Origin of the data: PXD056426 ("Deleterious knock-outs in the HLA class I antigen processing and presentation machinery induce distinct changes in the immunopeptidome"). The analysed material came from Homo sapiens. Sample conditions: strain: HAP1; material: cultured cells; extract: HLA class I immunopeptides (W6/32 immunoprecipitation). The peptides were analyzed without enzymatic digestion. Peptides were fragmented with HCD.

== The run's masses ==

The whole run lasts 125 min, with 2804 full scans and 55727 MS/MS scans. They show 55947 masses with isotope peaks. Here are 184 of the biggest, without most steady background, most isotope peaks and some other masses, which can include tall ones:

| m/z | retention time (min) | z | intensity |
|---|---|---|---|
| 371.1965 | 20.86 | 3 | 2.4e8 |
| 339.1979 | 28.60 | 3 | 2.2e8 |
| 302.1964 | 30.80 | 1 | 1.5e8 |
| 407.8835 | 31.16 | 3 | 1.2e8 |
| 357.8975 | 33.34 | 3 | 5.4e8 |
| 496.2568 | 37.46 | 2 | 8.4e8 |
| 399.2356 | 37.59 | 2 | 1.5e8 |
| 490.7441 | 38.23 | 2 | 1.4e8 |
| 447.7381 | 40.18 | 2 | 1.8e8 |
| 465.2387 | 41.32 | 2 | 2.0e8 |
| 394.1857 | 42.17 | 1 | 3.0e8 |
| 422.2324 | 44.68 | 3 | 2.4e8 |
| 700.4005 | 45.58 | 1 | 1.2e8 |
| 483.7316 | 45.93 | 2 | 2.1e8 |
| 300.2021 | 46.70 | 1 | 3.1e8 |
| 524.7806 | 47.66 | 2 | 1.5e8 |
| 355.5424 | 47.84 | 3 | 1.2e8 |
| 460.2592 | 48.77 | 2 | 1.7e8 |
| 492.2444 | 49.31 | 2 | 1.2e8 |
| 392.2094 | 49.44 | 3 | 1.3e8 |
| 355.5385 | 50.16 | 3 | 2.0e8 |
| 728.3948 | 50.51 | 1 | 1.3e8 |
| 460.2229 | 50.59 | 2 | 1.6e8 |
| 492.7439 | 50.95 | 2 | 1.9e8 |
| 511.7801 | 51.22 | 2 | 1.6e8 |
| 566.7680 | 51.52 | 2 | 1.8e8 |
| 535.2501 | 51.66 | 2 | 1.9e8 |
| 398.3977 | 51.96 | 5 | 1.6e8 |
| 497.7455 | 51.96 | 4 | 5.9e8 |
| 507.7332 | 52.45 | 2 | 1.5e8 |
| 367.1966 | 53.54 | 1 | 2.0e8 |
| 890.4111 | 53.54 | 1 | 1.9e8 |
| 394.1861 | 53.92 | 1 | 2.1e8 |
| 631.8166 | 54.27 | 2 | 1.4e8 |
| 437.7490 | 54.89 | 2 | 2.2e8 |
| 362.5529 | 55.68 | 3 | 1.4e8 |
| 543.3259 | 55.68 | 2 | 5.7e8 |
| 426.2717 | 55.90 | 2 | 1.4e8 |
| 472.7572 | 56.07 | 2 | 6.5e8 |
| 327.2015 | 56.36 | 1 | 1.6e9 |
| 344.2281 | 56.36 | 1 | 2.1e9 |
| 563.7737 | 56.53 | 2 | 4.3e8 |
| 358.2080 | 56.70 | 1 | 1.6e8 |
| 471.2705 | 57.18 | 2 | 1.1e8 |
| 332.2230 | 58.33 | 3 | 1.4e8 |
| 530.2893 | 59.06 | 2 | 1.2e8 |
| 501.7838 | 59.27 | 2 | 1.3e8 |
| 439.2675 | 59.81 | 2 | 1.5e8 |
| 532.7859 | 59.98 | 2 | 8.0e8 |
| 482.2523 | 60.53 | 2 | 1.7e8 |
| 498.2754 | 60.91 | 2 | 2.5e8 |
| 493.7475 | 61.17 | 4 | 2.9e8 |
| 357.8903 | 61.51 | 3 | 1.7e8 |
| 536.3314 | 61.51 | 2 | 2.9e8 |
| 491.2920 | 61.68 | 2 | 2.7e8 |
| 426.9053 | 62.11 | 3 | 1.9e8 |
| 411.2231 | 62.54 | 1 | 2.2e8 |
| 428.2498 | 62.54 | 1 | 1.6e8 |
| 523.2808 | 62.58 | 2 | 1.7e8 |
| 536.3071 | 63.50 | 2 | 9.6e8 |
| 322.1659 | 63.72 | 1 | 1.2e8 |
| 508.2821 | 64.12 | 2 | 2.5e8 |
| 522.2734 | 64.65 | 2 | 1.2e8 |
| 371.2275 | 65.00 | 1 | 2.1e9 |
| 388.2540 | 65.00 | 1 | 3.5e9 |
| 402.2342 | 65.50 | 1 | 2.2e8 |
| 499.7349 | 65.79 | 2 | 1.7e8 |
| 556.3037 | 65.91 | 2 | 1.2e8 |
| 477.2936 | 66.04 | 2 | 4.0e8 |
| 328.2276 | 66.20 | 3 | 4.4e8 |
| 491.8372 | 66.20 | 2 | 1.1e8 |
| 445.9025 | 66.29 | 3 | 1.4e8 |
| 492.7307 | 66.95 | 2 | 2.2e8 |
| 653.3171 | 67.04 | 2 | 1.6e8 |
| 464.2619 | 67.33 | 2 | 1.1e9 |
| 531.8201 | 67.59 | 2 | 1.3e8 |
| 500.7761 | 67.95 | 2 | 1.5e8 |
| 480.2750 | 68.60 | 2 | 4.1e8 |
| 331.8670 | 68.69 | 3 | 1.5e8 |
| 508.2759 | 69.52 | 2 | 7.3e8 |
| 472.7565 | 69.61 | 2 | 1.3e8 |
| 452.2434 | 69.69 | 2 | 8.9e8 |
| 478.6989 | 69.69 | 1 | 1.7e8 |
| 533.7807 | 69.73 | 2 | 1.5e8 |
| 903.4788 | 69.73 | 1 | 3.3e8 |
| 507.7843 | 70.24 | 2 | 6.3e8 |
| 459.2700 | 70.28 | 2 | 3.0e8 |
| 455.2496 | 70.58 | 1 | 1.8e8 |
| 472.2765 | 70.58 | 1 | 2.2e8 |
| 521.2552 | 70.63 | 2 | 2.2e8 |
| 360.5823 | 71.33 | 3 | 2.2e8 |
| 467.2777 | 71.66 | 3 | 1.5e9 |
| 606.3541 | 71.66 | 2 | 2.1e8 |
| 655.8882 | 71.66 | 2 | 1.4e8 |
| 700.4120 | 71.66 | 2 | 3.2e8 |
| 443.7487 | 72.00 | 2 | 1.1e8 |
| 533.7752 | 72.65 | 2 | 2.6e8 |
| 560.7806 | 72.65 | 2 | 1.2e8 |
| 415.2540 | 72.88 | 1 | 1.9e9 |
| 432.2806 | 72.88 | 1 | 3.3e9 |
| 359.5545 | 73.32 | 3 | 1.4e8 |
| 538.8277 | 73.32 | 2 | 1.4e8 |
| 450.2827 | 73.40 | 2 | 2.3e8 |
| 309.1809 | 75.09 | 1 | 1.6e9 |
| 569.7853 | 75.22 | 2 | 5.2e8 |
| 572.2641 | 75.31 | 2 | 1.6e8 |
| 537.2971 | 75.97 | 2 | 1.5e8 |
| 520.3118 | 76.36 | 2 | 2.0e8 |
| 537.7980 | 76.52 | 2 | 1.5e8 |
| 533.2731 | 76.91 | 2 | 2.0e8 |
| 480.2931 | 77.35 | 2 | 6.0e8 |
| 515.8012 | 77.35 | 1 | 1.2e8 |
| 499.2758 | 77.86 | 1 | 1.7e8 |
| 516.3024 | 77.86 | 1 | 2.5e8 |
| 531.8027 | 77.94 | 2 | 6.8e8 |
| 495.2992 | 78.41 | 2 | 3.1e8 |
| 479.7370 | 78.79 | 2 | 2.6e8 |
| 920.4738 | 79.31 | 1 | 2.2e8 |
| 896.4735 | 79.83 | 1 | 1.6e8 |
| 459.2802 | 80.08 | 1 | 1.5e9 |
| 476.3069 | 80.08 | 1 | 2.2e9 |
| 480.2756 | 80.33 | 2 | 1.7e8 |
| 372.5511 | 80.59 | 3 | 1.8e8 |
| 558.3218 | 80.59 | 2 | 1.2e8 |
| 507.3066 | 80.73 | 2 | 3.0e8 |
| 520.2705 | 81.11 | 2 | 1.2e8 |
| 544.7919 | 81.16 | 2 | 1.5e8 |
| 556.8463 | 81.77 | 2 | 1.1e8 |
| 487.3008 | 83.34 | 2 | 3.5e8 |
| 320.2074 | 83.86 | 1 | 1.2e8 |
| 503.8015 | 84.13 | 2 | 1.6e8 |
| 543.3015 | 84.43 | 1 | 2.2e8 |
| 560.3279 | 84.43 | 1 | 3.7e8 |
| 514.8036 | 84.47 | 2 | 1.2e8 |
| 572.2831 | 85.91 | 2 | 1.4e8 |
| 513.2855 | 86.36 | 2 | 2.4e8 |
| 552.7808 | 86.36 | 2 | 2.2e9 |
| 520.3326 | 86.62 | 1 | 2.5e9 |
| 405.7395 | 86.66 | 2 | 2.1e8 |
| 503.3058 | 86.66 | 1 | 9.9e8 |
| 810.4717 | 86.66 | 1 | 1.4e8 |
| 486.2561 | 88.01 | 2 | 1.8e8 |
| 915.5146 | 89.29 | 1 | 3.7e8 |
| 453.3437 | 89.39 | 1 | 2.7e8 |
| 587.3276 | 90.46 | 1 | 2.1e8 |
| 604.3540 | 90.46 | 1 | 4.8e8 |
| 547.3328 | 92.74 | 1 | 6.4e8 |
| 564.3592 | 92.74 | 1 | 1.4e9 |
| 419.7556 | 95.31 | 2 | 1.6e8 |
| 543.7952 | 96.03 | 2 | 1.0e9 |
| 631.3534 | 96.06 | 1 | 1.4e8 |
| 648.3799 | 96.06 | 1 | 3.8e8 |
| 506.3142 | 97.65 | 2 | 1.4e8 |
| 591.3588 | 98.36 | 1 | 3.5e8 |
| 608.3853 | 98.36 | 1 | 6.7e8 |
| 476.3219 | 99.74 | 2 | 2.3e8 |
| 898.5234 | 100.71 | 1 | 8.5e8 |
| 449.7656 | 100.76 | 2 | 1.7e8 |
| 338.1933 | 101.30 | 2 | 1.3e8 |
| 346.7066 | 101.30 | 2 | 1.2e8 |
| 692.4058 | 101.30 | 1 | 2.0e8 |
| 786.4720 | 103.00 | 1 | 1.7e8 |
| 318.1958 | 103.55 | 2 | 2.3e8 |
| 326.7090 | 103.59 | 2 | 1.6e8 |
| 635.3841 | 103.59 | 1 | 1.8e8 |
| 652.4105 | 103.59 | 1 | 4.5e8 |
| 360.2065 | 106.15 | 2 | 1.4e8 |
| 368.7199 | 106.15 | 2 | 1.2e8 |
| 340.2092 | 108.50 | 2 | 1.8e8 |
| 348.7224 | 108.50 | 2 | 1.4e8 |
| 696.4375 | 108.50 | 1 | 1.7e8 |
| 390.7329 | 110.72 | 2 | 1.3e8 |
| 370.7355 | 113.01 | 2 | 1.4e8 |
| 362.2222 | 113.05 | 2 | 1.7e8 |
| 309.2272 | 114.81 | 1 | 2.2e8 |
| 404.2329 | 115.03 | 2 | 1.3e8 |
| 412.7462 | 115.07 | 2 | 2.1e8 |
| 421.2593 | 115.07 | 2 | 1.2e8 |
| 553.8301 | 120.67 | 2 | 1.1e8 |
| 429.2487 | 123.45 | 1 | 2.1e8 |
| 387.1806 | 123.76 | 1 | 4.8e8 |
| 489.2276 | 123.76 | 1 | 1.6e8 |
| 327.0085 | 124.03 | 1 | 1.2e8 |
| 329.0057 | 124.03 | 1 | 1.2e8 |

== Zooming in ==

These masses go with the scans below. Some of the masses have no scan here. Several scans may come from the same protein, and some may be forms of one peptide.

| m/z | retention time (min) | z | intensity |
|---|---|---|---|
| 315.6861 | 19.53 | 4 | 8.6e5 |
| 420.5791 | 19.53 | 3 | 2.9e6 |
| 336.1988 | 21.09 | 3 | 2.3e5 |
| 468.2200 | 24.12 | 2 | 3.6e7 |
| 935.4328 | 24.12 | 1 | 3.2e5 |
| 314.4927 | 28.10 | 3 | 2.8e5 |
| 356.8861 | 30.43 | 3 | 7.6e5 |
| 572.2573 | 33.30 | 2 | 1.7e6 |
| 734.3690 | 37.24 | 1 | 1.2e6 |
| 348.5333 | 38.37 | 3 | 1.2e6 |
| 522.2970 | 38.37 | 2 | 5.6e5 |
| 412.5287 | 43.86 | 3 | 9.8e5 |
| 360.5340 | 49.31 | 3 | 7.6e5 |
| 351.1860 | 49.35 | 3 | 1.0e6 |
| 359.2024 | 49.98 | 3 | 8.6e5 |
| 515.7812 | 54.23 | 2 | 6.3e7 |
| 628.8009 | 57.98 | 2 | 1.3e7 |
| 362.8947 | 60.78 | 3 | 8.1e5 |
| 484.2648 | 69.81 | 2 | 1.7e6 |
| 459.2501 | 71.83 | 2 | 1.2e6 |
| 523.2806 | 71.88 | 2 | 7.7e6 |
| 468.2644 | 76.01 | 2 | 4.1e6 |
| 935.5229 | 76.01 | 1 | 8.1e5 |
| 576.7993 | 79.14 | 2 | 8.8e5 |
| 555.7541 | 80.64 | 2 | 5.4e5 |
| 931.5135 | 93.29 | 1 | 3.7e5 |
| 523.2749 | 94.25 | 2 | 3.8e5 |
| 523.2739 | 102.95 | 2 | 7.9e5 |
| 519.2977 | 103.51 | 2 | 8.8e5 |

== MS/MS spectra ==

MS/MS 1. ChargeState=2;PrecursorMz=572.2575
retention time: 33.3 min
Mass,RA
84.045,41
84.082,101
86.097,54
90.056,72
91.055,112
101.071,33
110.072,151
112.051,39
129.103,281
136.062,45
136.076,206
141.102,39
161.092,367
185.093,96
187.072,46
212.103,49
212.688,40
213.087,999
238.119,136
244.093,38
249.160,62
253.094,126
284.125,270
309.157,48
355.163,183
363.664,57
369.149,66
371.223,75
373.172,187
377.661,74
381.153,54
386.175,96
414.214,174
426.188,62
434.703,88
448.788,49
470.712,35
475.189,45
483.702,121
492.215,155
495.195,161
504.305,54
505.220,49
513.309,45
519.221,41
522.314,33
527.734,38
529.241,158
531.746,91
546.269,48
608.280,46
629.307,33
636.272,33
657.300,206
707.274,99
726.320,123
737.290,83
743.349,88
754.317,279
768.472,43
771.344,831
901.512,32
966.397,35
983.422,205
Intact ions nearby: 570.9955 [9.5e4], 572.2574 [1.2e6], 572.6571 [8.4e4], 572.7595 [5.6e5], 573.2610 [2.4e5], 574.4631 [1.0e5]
Peptide matches:
1. YLHDQNPDAA [confident]
Labelled peaks: y1 = 90.056, y2 = 161.092, y4 = 373.172, b3 = 414.214, b4 = 529.241, b5 = 657.300, b6 = 771.344, b6²⁺ = 386.175, b7²⁺ = 434.703, b8 = 983.422, b8²⁺ = 492.215, b9²⁺ = 527.734, y4-H2O = 355.163, b6-NH3 = 754.317, b6-NH3²⁺ = 377.661, b7-NH3²⁺ = 426.188, b8-NH3 = 966.397, b8-NH3²⁺ = 483.702, b9-NH3²⁺ = 519.221, a2 = 249.160, a5 = 629.307, a6 = 743.349, internal-PD-CO = 185.093, internal-DA = 187.072, internal-NP = 212.103, internal-PD = 213.087, internal-DQ = 244.093, internal-HD = 253.094, internal-PDA = 284.125, internal-HDQ = 381.153, internal-HDQN = 495.195, Imm-Q-NH3 = 84.045, Imm-L/I = 86.097, Imm-Q = 101.071, Imm-H = 110.072, Imm-Y = 136.076

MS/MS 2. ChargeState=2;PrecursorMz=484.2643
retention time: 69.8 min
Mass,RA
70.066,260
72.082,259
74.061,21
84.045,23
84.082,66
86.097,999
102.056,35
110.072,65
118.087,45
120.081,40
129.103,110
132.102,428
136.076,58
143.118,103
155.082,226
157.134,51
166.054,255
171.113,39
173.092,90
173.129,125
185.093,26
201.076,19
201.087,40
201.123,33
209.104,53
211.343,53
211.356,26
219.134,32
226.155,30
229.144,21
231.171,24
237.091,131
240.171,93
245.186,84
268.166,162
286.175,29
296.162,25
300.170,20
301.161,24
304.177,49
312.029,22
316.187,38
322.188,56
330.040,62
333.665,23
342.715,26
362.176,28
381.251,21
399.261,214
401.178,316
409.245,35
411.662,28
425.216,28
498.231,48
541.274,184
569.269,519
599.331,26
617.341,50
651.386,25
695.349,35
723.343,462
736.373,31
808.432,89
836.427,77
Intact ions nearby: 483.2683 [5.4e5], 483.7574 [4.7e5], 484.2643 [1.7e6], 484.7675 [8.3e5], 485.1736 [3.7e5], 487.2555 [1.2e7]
Peptide matches:
1. REDPAPGLL [confident]
Labelled peaks: y1 = 132.102, y2 = 245.186, y4 = 399.261, b3 = 401.178, b4 = 498.231, b5 = 569.269, b6²⁺ = 333.665, b7 = 723.343, b7²⁺ = 362.176, b8 = 836.427, y4-H2O = 381.251, a5 = 541.274, a7 = 695.349, a8 = 808.432, internal-GL-CO = 143.118, internal-PG = 155.082, internal-GL = 171.113, internal-PGL = 268.166, Imm-P = 70.066, Imm-E-H2O = 84.045, Imm-L/I = 86.097, Imm-E = 102.056

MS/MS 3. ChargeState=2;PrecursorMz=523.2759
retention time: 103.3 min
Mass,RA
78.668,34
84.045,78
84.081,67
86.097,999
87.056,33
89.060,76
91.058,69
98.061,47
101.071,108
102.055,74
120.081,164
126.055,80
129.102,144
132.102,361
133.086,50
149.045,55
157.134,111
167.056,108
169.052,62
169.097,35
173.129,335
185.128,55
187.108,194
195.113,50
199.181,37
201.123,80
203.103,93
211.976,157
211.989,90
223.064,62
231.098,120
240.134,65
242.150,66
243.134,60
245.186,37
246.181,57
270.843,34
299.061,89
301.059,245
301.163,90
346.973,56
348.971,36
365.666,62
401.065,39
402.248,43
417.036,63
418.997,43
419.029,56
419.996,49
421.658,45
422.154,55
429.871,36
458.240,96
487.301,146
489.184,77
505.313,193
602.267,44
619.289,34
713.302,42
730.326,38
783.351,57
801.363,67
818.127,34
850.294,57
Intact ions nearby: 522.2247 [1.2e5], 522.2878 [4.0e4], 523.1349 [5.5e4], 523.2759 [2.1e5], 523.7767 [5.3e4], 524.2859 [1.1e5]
Peptide matches:
1. TEEELQAIL [confident]
Labelled peaks: y1 = 132.102, y2 = 245.186, b2 = 231.098, b4 = 489.184, b5 = 602.267, b6 = 730.326, b7 = 801.363, b6-NH3 = 713.302, b7-H2O = 783.351, a2 = 203.103, Imm-E-H2O = 84.045, Imm-L/I = 86.097, Imm-Q = 101.071, Imm-E = 102.055

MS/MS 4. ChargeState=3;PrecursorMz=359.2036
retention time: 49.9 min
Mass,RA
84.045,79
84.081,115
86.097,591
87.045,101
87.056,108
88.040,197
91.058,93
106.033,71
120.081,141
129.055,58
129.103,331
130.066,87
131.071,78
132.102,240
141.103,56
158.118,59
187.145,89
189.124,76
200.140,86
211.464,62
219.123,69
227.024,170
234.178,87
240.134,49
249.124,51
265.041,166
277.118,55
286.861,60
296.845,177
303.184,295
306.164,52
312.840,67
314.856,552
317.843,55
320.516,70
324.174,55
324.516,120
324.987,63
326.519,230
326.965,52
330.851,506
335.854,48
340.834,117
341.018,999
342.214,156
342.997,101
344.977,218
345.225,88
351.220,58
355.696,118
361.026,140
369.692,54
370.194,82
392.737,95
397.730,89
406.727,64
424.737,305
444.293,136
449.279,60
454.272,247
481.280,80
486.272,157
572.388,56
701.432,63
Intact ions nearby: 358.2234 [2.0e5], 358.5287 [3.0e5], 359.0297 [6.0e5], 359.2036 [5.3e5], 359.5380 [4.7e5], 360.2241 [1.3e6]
Peptide matches:
1. NLM[Oxidation]EKVRGL [confident]
Labelled peaks: y1 = 132.102, y2 = 189.124, y3 = 345.225, y4 = 444.293, y5 = 572.388, y6 = 701.432, y6²⁺ = 351.220, y7²⁺ = 424.737, y8²⁺ = 481.280, y6-H2O²⁺ = 342.214, y7-CH4SO²⁺ = 392.737, y8-CH4SO²⁺ = 449.279, a1 = 87.056, a2 = 200.140, Imm-E-H2O = 84.045, Imm-K-NH3 = 84.081, Imm-L/I = 86.097

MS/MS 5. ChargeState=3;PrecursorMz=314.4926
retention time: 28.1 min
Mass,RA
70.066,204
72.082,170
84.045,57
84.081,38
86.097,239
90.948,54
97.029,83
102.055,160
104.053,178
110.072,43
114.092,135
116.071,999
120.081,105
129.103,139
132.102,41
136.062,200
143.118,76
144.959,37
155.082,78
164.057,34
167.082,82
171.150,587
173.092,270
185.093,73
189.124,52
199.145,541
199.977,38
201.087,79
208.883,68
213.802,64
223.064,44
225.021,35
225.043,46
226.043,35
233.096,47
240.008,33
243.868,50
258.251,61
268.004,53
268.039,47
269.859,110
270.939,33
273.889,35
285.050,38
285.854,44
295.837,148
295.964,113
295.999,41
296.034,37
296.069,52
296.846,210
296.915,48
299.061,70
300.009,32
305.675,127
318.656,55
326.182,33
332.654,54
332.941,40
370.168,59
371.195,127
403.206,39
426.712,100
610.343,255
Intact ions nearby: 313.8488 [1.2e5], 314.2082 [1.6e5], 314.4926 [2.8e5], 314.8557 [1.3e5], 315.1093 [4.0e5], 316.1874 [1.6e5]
Peptide matches:
1. AEMGARHGL [confident]
Labelled peaks: y1 = 132.102, y2 = 189.124, y3 = 326.182, y6 = 610.343, y6²⁺ = 305.675, y7²⁺ = 371.195, b2 = 201.087, y1-H2O = 114.092, y8-H2O²⁺ = 426.712, a2 = 173.092, Imm-E-H2O = 84.045, Imm-L/I = 86.097, Imm-E = 102.055, Imm-M = 104.053, Imm-H = 110.072

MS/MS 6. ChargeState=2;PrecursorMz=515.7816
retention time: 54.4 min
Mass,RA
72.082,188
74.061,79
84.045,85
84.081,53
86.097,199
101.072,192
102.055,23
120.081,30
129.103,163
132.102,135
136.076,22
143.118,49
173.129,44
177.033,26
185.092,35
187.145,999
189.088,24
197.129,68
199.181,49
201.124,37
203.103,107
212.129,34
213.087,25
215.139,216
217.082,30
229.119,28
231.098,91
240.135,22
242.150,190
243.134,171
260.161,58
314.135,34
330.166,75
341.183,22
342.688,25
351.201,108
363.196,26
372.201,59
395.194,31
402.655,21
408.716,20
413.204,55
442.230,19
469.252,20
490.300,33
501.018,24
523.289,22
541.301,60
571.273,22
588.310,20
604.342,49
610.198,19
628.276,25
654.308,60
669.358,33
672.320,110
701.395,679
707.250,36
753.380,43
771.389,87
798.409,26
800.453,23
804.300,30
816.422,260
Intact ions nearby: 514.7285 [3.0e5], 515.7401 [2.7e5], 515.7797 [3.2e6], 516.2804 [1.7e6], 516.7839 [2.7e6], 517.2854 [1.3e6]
Peptide matches:
1. TIDPNTRTL [confident]
Labelled peaks: y1 = 132.102, y4 = 490.300, y5 = 604.342, y6 = 701.395, y6²⁺ = 351.201, y7 = 816.422, y7²⁺ = 408.716, b2 = 215.139, b3 = 330.166, b7 = 798.409, y6-NH3²⁺ = 342.688, b2-H2O = 197.129, a1 = 74.061, a2 = 187.145, internal-DP-CO = 185.092, internal-ID-CO = 201.124, internal-DP = 213.087, internal-ID = 229.119, internal-NTR = 372.201, internal-PNTR = 469.252, Imm-L/I = 86.097

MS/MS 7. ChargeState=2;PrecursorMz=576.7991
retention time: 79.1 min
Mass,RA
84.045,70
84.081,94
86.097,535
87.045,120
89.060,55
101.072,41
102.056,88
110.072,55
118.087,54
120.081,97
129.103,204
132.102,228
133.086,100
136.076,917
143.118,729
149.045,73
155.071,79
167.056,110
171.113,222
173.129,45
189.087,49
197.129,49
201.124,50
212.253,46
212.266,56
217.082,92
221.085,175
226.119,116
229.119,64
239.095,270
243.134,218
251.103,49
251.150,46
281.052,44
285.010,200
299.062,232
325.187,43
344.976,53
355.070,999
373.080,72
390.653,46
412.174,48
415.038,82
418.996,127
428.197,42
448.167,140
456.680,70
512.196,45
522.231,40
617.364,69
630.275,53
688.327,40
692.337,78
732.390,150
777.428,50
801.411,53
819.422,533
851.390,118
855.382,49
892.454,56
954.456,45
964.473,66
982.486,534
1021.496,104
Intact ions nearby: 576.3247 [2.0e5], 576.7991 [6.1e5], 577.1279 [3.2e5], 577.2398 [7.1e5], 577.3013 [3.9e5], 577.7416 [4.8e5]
Peptide matches:
1. GLYSDRISEL [confident]
Labelled peaks: y1 = 132.102, y5 = 617.364, y6 = 732.390, y7 = 819.422, y8 = 982.486, b2 = 171.113, b6 = 692.337, b8 = 892.454, b9 = 1021.496, y2-H2O = 243.134, y7-H2O = 801.411, y8-H2O = 964.473, a2 = 143.118, internal-IS-CO = 173.129, internal-SE-CO = 189.087, internal-IS = 201.124, internal-SE = 217.082, internal-YS = 251.103, internal-YSDR = 522.231, Imm-E-H2O = 84.045, Imm-L/I = 86.097, Imm-E = 102.056, Imm-Y = 136.076

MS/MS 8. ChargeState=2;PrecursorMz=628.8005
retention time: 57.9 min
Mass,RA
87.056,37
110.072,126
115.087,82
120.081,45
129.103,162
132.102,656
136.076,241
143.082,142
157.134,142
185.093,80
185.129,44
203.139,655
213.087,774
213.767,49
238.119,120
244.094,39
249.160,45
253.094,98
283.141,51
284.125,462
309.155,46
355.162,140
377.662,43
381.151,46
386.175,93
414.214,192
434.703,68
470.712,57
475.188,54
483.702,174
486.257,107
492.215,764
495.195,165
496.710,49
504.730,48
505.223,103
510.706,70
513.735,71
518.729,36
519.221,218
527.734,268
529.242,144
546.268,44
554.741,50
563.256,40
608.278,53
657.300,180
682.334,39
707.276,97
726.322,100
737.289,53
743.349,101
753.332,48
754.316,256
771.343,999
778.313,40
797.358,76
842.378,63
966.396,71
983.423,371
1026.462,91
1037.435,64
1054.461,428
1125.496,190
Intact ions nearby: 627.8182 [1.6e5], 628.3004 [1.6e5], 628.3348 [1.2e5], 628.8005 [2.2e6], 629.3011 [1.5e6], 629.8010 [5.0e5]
Compared with scan 1, the neutral mass is about 113.09 Da heavier. Recurring here: that scan's b4, b5, b6, b6²⁺, b7²⁺, b8, b8²⁺ and b9²⁺. Moved by the same mass: scan 1's y1 to 203.139 (y2 here), y4 to 486.257 (y5 here).
Peptide matches:
1. YLHDQNPDAAL [confident]
Labelled peaks: y1 = 132.102, y2 = 203.139, y5 = 486.257, b3 = 414.214, b4 = 529.242, b5 = 657.300, b6 = 771.343, b6²⁺ = 386.175, b7²⁺ = 434.703, b8 = 983.423, b8²⁺ = 492.215, b9 = 1054.461, b9²⁺ = 527.734, b10 = 1125.496, b10²⁺ = 563.256, y2-H2O = 185.129, b6-H2O = 753.332, b6-NH3 = 754.316, b6-NH3²⁺ = 377.662, b8-NH3 = 966.396, b8-NH3²⁺ = 483.702, b9-NH3 = 1037.435, b9-H2O²⁺ = 518.729, b9-NH3²⁺ = 519.221, b10-NH3²⁺ = 554.741, a2 = 249.160, a6 = 743.349, a9 = 1026.462, internal-AA-CO = 115.087, internal-AA = 143.082, internal-PD-CO = 185.093, internal-PD = 213.087, internal-DQ = 244.094, internal-HD = 253.094, internal-PDA = 284.125, internal-PDAA = 355.162, internal-HDQ = 381.151, internal-HDQN = 495.195, Imm-N = 87.056, Imm-H = 110.072, Imm-Y = 136.076

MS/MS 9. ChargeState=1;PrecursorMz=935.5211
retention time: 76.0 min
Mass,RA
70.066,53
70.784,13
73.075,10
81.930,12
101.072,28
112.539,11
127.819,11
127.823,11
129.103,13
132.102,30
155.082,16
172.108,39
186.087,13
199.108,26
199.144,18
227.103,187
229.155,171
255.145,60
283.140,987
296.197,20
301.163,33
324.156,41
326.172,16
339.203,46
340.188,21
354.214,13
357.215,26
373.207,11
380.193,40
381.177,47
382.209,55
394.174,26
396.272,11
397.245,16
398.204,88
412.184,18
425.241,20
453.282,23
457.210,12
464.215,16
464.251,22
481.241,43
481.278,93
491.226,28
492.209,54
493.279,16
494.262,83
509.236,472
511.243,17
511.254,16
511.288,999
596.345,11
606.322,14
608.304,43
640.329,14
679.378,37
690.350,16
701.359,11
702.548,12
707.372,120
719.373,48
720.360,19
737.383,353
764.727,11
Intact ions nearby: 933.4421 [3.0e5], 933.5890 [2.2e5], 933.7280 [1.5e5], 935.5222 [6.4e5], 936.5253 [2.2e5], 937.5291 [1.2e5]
Peptide matches:
1. VVPEPGQPL [confident]
Labelled peaks: y1 = 132.102, y2 = 229.155, y3 = 357.215, y5 = 511.288, y6 = 640.329, y7 = 737.383, b2 = 199.144, b3 = 296.197, b4 = 425.241, b7 = 707.372, y3-H2O = 339.203, y5-NH3 = 494.262, y7-H2O = 719.373, y7-NH3 = 720.360, b7-NH3 = 690.350, a4 = 397.245, a7 = 679.378, internal-PG = 155.082, internal-GQ = 186.087, internal-PE-CO = 199.108, internal-PE = 227.103, internal-PGQ = 283.140, internal-PEP = 324.156, internal-VPE = 326.172, internal-PGQP = 380.193, internal-PEPG = 381.177, internal-EPGQ = 412.184, internal-PEPGQ = 509.236, Imm-P = 70.066, Imm-Q = 101.072

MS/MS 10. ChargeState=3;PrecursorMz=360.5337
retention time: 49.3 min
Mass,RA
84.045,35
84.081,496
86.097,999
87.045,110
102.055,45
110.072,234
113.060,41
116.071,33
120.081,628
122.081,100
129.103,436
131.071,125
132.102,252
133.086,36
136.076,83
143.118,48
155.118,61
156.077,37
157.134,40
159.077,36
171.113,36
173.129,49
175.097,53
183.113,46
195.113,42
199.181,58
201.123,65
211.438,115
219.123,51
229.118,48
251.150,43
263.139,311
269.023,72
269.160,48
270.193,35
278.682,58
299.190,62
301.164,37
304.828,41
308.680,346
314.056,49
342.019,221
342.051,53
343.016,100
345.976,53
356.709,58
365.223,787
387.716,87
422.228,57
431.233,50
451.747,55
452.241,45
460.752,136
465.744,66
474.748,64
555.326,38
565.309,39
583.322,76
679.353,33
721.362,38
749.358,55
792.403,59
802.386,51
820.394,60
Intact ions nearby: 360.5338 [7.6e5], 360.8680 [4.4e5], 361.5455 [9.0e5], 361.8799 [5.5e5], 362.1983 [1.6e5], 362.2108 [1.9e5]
Peptide matches: unassigned

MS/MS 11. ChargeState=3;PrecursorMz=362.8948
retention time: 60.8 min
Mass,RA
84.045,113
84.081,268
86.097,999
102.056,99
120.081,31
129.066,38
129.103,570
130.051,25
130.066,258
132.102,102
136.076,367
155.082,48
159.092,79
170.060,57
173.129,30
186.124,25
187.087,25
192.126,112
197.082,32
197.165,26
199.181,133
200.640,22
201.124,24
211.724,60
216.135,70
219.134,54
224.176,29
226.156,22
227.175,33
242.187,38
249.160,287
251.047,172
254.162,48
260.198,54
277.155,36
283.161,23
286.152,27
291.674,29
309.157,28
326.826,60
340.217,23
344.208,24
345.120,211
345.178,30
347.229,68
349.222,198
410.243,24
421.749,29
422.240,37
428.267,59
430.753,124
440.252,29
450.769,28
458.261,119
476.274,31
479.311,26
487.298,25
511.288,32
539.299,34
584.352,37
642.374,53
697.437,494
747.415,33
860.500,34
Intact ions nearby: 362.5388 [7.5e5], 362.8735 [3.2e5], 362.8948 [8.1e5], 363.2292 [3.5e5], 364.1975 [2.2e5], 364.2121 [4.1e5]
Peptide matches:
1. ILYPRPKSL [confident]
Labelled peaks: y1 = 132.102, y2 = 219.134, y3 = 347.229, y6 = 697.437, y6²⁺ = 349.222, y7 = 860.500, y7²⁺ = 430.753, b2 = 227.175, y2-H2O = 201.124, y6-H2O²⁺ = 340.217, y7-H2O²⁺ = 421.749, y7-NH3²⁺ = 422.240, a2 = 199.181, internal-KS = 216.135, internal-PK = 226.156, internal-LY-CO = 249.160, internal-PR = 254.162, internal-LY = 277.155, internal-PRPK = 479.311, Imm-K-NH3 = 84.081, Imm-L/I = 86.097, Imm-Y = 136.076

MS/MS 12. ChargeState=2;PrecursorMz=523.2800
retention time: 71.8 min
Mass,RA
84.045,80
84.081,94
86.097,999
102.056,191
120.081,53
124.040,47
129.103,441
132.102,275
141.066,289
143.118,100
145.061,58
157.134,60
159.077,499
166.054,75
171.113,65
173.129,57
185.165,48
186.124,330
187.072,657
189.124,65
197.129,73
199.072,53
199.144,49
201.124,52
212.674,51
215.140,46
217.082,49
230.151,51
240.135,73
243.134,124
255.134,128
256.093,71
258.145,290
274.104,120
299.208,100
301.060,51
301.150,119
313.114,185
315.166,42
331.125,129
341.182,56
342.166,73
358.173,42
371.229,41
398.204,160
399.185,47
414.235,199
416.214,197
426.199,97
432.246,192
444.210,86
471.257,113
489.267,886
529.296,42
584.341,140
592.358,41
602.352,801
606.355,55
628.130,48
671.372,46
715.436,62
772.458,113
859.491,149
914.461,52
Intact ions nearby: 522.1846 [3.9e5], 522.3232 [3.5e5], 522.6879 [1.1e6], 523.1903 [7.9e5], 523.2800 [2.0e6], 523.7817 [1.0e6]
Peptide matches:
1. GESGILGKDGL [confident]
Labelled peaks: y1 = 132.102, y2 = 189.124, y4 = 432.246, y5 = 489.267, y6 = 602.352, y7 = 715.436, y8 = 772.458, y9 = 859.491, b2 = 187.072, b3 = 274.104, b4 = 331.125, b5 = 444.210, b10 = 914.461, y2-H2O = 171.113, y4-H2O = 414.235, y5-H2O = 471.257, y6-H2O = 584.341, b3-H2O = 256.093, b4-H2O = 313.114, b5-H2O = 426.199, a2 = 159.077, a5 = 416.214, internal-SG = 145.061, internal-GK = 186.124, internal-ES-H2O = 199.072, internal-ES = 217.082, internal-SGI-H2O = 240.135, internal-SGI = 258.145, internal-LGK = 299.208, internal-GKD = 301.150, internal-GKDG = 358.173, internal-SGIL = 371.229, Imm-E-H2O = 84.045, Imm-K-NH3 = 84.081, Imm-L/I = 86.097, Imm-E = 102.056

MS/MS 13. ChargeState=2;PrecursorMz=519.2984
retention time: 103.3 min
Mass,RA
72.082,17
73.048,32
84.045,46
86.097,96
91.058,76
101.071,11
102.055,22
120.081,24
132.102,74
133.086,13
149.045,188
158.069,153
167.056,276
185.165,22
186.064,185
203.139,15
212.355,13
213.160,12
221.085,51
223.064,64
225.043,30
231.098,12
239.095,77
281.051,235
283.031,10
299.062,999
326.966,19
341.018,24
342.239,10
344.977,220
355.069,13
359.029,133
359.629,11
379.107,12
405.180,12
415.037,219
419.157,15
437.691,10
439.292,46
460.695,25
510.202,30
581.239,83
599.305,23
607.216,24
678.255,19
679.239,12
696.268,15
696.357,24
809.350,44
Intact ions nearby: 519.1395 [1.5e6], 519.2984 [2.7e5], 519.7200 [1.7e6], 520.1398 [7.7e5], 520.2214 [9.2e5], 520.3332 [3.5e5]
Peptide matches:
1. VLQEEPPLL [likely]
Labelled peaks: y1 = 132.102, y3 = 342.239, y4 = 439.292, b2 = 213.160, b5 = 599.305, b6 = 696.357, a2 = 185.165, Imm-V = 72.082, Imm-E-H2O = 84.045, Imm-L/I = 86.097, Imm-Q = 101.071, Imm-E = 102.055

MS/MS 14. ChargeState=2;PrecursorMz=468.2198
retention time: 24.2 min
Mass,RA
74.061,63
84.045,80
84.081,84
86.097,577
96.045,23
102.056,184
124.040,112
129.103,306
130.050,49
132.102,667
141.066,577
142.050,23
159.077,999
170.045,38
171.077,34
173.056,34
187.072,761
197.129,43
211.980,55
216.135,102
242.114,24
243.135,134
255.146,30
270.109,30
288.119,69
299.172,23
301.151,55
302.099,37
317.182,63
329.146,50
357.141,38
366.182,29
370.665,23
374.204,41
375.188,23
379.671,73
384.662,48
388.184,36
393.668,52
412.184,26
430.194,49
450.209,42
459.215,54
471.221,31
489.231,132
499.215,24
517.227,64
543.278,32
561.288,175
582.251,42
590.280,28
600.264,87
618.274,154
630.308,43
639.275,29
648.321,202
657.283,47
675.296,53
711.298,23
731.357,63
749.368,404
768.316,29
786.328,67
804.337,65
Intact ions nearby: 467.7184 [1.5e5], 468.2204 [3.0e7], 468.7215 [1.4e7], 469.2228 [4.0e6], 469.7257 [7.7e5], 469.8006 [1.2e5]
Peptide matches:
1. GETSKGDEL [probable]
Labelled peaks: y1 = 132.102, y5 = 561.288, y6 = 648.321, y7 = 749.368, y7²⁺ = 375.188, b2 = 187.072, b3 = 288.119, b7 = 675.296, b8 = 804.337, y2-H2O = 243.135, y5-H2O = 543.278, y6-H2O = 630.308, y7-H2O = 731.357, y7-H2O²⁺ = 366.182, b3-H2O = 270.109, b4-H2O = 357.141, b7-H2O = 657.283, b7-H2O²⁺ = 329.146, b8-H2O = 786.328, b8-H2O²⁺ = 393.668, a2 = 159.077, precursor-H2O²⁺ = 459.215, internal-GD = 173.056, internal-SK = 216.135, internal-TSK-H2O = 299.172, internal-KGD = 301.151, internal-GDE = 302.099, internal-TSK = 317.182, internal-TSKG = 374.204, internal-SKGD = 388.184, internal-KGDE = 430.194, Imm-T = 74.061, Imm-E-H2O = 84.045, Imm-K-NH3 = 84.081, Imm-L/I = 86.097, Imm-E = 102.056

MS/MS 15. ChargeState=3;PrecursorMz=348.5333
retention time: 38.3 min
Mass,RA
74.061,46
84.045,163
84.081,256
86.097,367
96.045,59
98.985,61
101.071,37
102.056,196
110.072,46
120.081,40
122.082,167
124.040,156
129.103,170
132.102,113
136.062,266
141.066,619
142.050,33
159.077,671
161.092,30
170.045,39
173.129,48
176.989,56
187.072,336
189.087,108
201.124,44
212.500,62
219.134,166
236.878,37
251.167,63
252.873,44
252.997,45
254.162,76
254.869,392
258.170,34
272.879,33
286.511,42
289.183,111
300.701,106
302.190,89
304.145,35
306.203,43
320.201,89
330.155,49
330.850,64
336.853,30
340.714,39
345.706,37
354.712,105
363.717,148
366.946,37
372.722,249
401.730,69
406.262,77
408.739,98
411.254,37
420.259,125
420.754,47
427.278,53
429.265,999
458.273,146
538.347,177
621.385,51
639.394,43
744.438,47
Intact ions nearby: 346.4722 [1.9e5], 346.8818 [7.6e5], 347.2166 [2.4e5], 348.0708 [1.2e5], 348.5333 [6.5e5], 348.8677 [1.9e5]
Peptide matches:
1. GEPRVGKTSL [probable]
Labelled peaks: y1 = 132.102, y2 = 219.134, y7³⁺ = 254.162, y8²⁺ = 429.265, y8³⁺ = 286.511, b2 = 187.072, y2-H2O = 201.124, y8-H2O²⁺ = 420.259, y8-NH3²⁺ = 420.754, a2 = 159.077, internal-PRVGK = 538.347, internal-PRVGKT = 639.394, Imm-T = 74.061, Imm-E-H2O = 84.045, Imm-K-NH3 = 84.081, Imm-L/I = 86.097, Imm-E = 102.056

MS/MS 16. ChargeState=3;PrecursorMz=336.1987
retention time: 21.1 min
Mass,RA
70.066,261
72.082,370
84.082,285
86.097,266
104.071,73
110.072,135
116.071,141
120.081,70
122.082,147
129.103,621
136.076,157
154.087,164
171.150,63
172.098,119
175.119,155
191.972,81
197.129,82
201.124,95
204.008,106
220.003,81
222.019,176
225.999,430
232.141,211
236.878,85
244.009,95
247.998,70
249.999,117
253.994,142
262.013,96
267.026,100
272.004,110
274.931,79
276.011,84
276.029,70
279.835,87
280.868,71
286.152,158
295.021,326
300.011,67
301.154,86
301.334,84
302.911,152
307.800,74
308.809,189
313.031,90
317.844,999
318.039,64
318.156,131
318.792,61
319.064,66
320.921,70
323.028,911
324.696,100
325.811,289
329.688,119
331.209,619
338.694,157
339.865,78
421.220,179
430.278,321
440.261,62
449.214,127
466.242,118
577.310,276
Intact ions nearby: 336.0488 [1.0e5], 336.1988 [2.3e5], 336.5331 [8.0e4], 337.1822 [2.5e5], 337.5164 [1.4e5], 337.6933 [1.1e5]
Peptide matches:
1. REYKVVGR [confident]
Labelled peaks: y1 = 175.119, y2 = 232.141, y3 = 331.209, y4 = 430.278, b2 = 286.152, b3 = 449.214, b4 = 577.310, b5²⁺ = 338.694, b5-H2O²⁺ = 329.688, a3 = 421.220, Imm-V = 72.082, Imm-K-NH3 = 84.082, Imm-Y = 136.076

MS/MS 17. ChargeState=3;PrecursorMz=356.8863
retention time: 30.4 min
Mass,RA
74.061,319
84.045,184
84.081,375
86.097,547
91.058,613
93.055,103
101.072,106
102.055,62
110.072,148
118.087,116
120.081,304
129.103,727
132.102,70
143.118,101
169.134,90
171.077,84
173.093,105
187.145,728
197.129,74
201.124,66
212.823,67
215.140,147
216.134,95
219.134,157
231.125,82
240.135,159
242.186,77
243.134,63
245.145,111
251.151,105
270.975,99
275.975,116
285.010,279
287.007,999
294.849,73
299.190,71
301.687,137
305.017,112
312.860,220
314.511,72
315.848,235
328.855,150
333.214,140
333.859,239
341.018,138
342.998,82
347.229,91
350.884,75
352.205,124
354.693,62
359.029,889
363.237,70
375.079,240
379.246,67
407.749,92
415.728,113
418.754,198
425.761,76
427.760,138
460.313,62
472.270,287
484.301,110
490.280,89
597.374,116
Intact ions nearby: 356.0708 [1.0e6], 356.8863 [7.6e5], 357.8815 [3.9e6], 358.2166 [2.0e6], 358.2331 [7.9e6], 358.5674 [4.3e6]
Peptide matches:
1. TLEKHLKTV [probable]
2. TLKEHIKSL [unlikely]
The evidence is split between these peptides.
Labelled peaks (best match): y1 = 118.087, y2 = 219.134, y3 = 347.229, y4 = 460.313, y5 = 597.374, y5²⁺ = 299.190, y6²⁺ = 363.237, y7²⁺ = 427.760, y8²⁺ = 484.301, b2 = 215.140, b7²⁺ = 425.761, y2-H2O = 201.124, y7-H2O²⁺ = 418.754, b2-H2O = 197.129, a1 = 74.061, a2 = 187.145, precursor-H2O³⁺ = 350.884, internal-KHL = 379.246, Imm-E-H2O = 84.045, Imm-K-NH3 = 84.081, Imm-L/I = 86.097, Imm-E = 102.055, Imm-H = 110.072

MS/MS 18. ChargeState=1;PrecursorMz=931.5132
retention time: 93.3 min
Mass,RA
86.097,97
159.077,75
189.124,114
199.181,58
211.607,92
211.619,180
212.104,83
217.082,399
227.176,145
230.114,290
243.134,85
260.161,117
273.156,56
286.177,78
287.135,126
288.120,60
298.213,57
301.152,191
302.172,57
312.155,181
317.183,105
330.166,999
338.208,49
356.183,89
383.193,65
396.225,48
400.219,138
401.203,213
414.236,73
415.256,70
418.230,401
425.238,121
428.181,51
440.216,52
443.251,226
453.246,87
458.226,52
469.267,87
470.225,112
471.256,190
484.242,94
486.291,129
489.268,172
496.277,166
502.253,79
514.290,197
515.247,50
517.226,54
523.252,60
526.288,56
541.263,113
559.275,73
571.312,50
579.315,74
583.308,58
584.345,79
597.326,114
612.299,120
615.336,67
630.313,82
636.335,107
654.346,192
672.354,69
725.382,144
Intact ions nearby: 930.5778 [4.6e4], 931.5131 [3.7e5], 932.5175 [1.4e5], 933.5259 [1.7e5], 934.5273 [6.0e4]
Peptide matches:
1. SELLATGAGL [confident]
Labelled peaks: y2 = 189.124, y3 = 260.161, y4 = 317.183, y5 = 418.230, y6 = 489.268, b2 = 217.082, b3 = 330.166, b4 = 443.251, b5 = 514.290, b6 = 615.336, b7 = 672.354, y5-H2O = 400.219, y6-H2O = 471.256, y7-H2O = 584.345, b5-H2O = 496.277, b6-H2O = 597.326, b7-H2O = 654.346, b8-H2O = 725.382, a3 = 302.172, a4 = 415.256, a5 = 486.291, internal-TG = 159.077, internal-LL-CO = 199.181, internal-ATG-H2O = 212.104, internal-LL = 227.176, internal-ATG = 230.114, internal-EL = 243.134, internal-LAT = 286.177, internal-TGAG = 287.135, internal-LLA = 298.213, internal-ATGA = 301.152, Imm-L/I = 86.097

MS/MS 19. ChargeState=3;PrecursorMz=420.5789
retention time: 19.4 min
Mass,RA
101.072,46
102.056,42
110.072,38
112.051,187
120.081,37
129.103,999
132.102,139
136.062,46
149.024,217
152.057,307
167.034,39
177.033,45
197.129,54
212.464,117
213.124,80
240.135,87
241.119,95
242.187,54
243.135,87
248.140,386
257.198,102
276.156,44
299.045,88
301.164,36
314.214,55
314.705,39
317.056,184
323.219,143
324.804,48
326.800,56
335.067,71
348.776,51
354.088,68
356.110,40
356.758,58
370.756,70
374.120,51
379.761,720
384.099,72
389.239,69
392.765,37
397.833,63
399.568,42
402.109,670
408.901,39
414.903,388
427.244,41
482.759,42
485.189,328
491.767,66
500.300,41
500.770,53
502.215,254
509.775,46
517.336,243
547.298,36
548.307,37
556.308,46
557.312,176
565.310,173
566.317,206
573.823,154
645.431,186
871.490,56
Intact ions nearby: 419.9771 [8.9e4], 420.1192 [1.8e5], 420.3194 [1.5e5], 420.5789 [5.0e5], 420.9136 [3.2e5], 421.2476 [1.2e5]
Peptide matches:
1. KEEDLKKKEL [confident]
Labelled peaks: y1 = 132.102, y3 = 389.239, y4 = 517.336, y5 = 645.431, y5²⁺ = 323.219, y6²⁺ = 379.761, y9²⁺ = 566.317, b4 = 502.215, b7 = 871.490, b8²⁺ = 500.300, y2-H2O = 243.135, y5-H2O²⁺ = 314.214, y5-NH3²⁺ = 314.705, y6-H2O²⁺ = 370.756, y9-H2O²⁺ = 557.312, b2-H2O = 240.135, b2-NH3 = 241.119, b4-NH3 = 485.189, b7-H2O²⁺ = 427.244, b9-NH3²⁺ = 556.308, precursor-NH3³⁺ = 414.903, internal-LK = 242.187, internal-KK = 257.198, internal-EED-H2O = 356.110, internal-EED = 374.120, Imm-E = 102.056

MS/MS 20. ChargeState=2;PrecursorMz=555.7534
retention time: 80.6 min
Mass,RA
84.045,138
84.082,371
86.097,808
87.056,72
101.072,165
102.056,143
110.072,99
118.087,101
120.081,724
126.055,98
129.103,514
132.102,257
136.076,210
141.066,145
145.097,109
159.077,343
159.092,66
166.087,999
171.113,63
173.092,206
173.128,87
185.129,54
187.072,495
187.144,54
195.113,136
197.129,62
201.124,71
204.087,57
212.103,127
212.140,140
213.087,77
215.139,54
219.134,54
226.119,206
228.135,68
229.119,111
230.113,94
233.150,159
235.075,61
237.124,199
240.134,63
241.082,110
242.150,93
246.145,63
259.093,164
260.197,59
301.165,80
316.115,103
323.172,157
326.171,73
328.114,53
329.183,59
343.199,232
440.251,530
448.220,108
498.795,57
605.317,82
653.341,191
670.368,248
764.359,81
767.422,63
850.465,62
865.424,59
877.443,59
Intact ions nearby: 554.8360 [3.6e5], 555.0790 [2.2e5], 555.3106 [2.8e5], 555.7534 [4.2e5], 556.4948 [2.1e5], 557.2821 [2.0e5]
Peptide matches:
1. GEEESLQTAF [likely]
2. TSYMPGMPGGI [unlikely]
The evidence is split between these peptides.
Labelled peaks (best match): y1 = 166.087, y2 = 237.124, b2 = 187.072, b3 = 316.115, y4-H2O = 448.220, a2 = 159.077, internal-SLQ = 329.183, internal-LQT = 343.199, Imm-E-H2O = 84.045, Imm-L/I = 86.097, Imm-Q = 101.072, Imm-E = 102.056, Imm-F = 120.081

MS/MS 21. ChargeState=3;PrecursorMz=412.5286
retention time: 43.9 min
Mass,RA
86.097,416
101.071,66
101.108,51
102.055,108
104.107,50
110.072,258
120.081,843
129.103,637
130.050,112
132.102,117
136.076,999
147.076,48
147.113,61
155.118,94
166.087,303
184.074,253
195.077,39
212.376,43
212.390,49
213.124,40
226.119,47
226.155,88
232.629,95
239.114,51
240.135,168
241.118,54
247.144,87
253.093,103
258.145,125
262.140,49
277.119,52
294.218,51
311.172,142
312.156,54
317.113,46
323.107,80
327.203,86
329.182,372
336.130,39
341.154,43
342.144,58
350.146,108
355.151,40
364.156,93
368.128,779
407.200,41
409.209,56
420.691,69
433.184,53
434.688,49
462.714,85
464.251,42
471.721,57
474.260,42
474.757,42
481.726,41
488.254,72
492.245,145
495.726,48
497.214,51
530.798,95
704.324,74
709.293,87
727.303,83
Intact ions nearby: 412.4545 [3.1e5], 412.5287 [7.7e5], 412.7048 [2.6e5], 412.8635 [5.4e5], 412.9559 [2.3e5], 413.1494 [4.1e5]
Peptide matches:
1. KEAYPDHTQF [confident]
Labelled peaks: y1 = 166.087, b2 = 258.145, b3 = 329.182, b4 = 492.245, b6 = 704.324, b8²⁺ = 471.721, y2-NH3 = 277.119, y6-NH3 = 727.303, y6-NH3²⁺ = 364.156, b2-H2O = 240.135, b2-NH3 = 241.118, b3-H2O = 311.172, b3-NH3 = 312.156, b8-H2O²⁺ = 462.714, a1 = 101.108, a4 = 464.251, internal-HT = 239.114, internal-DH = 253.093, internal-PDH = 350.146, Imm-Q = 101.071, Imm-E = 102.055, Imm-H = 110.072, Imm-F = 120.081, Imm-Y = 136.076

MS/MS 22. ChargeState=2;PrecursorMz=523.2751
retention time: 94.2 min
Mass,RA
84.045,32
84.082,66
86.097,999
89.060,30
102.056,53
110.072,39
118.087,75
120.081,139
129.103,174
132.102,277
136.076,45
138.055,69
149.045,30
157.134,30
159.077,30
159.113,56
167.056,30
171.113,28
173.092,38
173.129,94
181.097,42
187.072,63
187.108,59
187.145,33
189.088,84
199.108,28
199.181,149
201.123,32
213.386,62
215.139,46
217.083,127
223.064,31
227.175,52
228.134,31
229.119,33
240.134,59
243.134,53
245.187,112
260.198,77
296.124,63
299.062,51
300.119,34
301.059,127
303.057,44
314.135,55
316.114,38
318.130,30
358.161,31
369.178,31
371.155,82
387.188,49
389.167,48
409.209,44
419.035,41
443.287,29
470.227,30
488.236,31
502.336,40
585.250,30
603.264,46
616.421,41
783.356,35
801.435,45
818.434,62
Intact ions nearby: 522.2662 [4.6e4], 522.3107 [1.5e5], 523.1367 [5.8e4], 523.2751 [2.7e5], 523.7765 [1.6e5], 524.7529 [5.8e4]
Peptide matches:
1. SETAVDPTLL [confident]
Labelled peaks: y1 = 132.102, y2 = 245.187, y4 = 443.287, b2 = 217.083, b3 = 318.130, b4 = 389.167, b5 = 488.236, b6 = 603.264, y2-H2O = 227.175, b3-H2O = 300.119, b4-H2O = 371.155, b5-H2O = 470.227, b6-H2O = 585.250, b8-H2O = 783.356, a2 = 189.088, internal-AV = 171.113, internal-TA = 173.092, internal-PT-H2O = 181.097, internal-TL-CO = 187.145, internal-PT = 199.108, internal-TL = 215.139, internal-DPT-H2O = 296.124, internal-DPT = 314.135, internal-TAVD = 387.188, Imm-E-H2O = 84.045, Imm-L/I = 86.097, Imm-E = 102.056

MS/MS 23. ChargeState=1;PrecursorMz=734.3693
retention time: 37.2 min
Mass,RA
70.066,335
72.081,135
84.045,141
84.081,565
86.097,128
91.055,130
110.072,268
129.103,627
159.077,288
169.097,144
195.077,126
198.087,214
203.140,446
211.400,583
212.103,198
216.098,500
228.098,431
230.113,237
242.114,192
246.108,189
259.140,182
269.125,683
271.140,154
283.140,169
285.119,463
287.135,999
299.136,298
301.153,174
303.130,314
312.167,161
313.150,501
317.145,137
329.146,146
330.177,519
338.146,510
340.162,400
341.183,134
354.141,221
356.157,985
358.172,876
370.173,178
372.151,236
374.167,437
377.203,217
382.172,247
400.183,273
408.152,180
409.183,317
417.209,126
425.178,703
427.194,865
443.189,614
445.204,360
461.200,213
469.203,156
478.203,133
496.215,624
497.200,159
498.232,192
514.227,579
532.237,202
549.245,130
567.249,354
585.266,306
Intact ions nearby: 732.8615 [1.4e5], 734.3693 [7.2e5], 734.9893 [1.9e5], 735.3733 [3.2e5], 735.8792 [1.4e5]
Peptide matches:
1. AASGASSAL [probable]
Labelled peaks: y2 = 203.140, y4 = 377.203, b3 = 230.113, b4 = 287.135, b5 = 358.172, b6 = 445.204, b7 = 532.237, b4-H2O = 269.125, b5-H2O = 340.162, b6-H2O = 427.194, b7-H2O = 514.227, b8-H2O = 585.266, a4 = 259.140, a5 = 330.177, a6 = 417.209, internal-ASG-H2O = 198.087, internal-ASG = 216.098, internal-ASS-H2O = 228.098, internal-ASS = 246.108, internal-SGAS = 303.130, internal-ASSA = 317.145, Imm-L/I = 86.097

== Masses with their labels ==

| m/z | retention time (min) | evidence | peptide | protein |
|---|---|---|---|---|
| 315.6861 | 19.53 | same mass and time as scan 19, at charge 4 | KEEDLKKKEL | EIF2B3 |
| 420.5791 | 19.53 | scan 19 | KEEDLKKKEL | EIF2B3 |
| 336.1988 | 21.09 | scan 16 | REYKVVGR | RPL18A |
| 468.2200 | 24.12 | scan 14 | GETSKGDEL | ZMYM3 |
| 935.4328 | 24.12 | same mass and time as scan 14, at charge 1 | GETSKGDEL | ZMYM3 |
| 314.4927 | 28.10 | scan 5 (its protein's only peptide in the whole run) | AEMGARHGL | VARS2 (rests on one peptide) |
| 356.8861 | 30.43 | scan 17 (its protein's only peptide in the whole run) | TLEKHLKTV | CENPI (rests on one peptide) |
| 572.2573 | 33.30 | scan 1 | YLHDQNPDAA | COPE |
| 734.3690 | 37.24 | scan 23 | AASGASSAL | RMDN3 |
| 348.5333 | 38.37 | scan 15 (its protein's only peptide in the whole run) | GEPRVGKTSL | RHOT1 (rests on one peptide) |
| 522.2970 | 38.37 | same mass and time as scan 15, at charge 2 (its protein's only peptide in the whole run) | GEPRVGKTSL | RHOT1 (rests on one peptide) |
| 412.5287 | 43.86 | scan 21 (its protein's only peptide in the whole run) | KEAYPDHTQF | THYN1 (rests on one peptide) |
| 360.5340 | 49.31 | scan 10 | not assigned | - |
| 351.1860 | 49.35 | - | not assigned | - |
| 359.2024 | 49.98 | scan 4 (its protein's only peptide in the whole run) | NLM[Oxidation]EKVRGL | LIN52 (rests on one peptide) |
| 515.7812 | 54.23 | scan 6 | TIDPNTRTL | GTPBP4 |
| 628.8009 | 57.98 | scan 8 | YLHDQNPDAAL | COPE |
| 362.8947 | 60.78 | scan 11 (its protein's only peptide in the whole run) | ILYPRPKSL | SCOC (rests on one peptide) |
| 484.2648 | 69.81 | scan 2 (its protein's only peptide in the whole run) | REDPAPGLL | JADE2 (rests on one peptide) |
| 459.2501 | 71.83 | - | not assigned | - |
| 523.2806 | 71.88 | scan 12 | GESGILGKDGL | PRPF4 |
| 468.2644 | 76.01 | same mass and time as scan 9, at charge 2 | VVPEPGQPL | CPSF1 |
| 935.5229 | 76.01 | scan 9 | VVPEPGQPL | CPSF1 |
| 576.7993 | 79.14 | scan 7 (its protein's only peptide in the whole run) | GLYSDRISEL | L2HGDH (rests on one peptide) |
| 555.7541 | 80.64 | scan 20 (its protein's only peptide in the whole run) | GEEESLQTAF (uncertain) | OSER1, if the peptide is right (rests on one peptide) |
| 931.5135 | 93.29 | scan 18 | SELLATGAGL | PPAN |
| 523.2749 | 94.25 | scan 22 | SETAVDPTLL | VPS13A |
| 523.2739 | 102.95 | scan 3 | TEEELQAIL | PPAN |
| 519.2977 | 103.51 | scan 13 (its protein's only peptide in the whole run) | VLQEEPPLL (uncertain) | MAP2K7, if the peptide is right (rests on one peptide) |

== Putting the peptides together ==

- Scans 1 and 8: 2 peptides of Coatomer subunit epsilon (COPE, O14579). These scans cover residues 127-137 of its 308 residues.
- Scans 3 and 18: 2 peptides of Suppressor of SWI4 1 homolog (PPAN, Q9NQ55). These scans cover residues 228-237 and 304-312 of its 473 residues.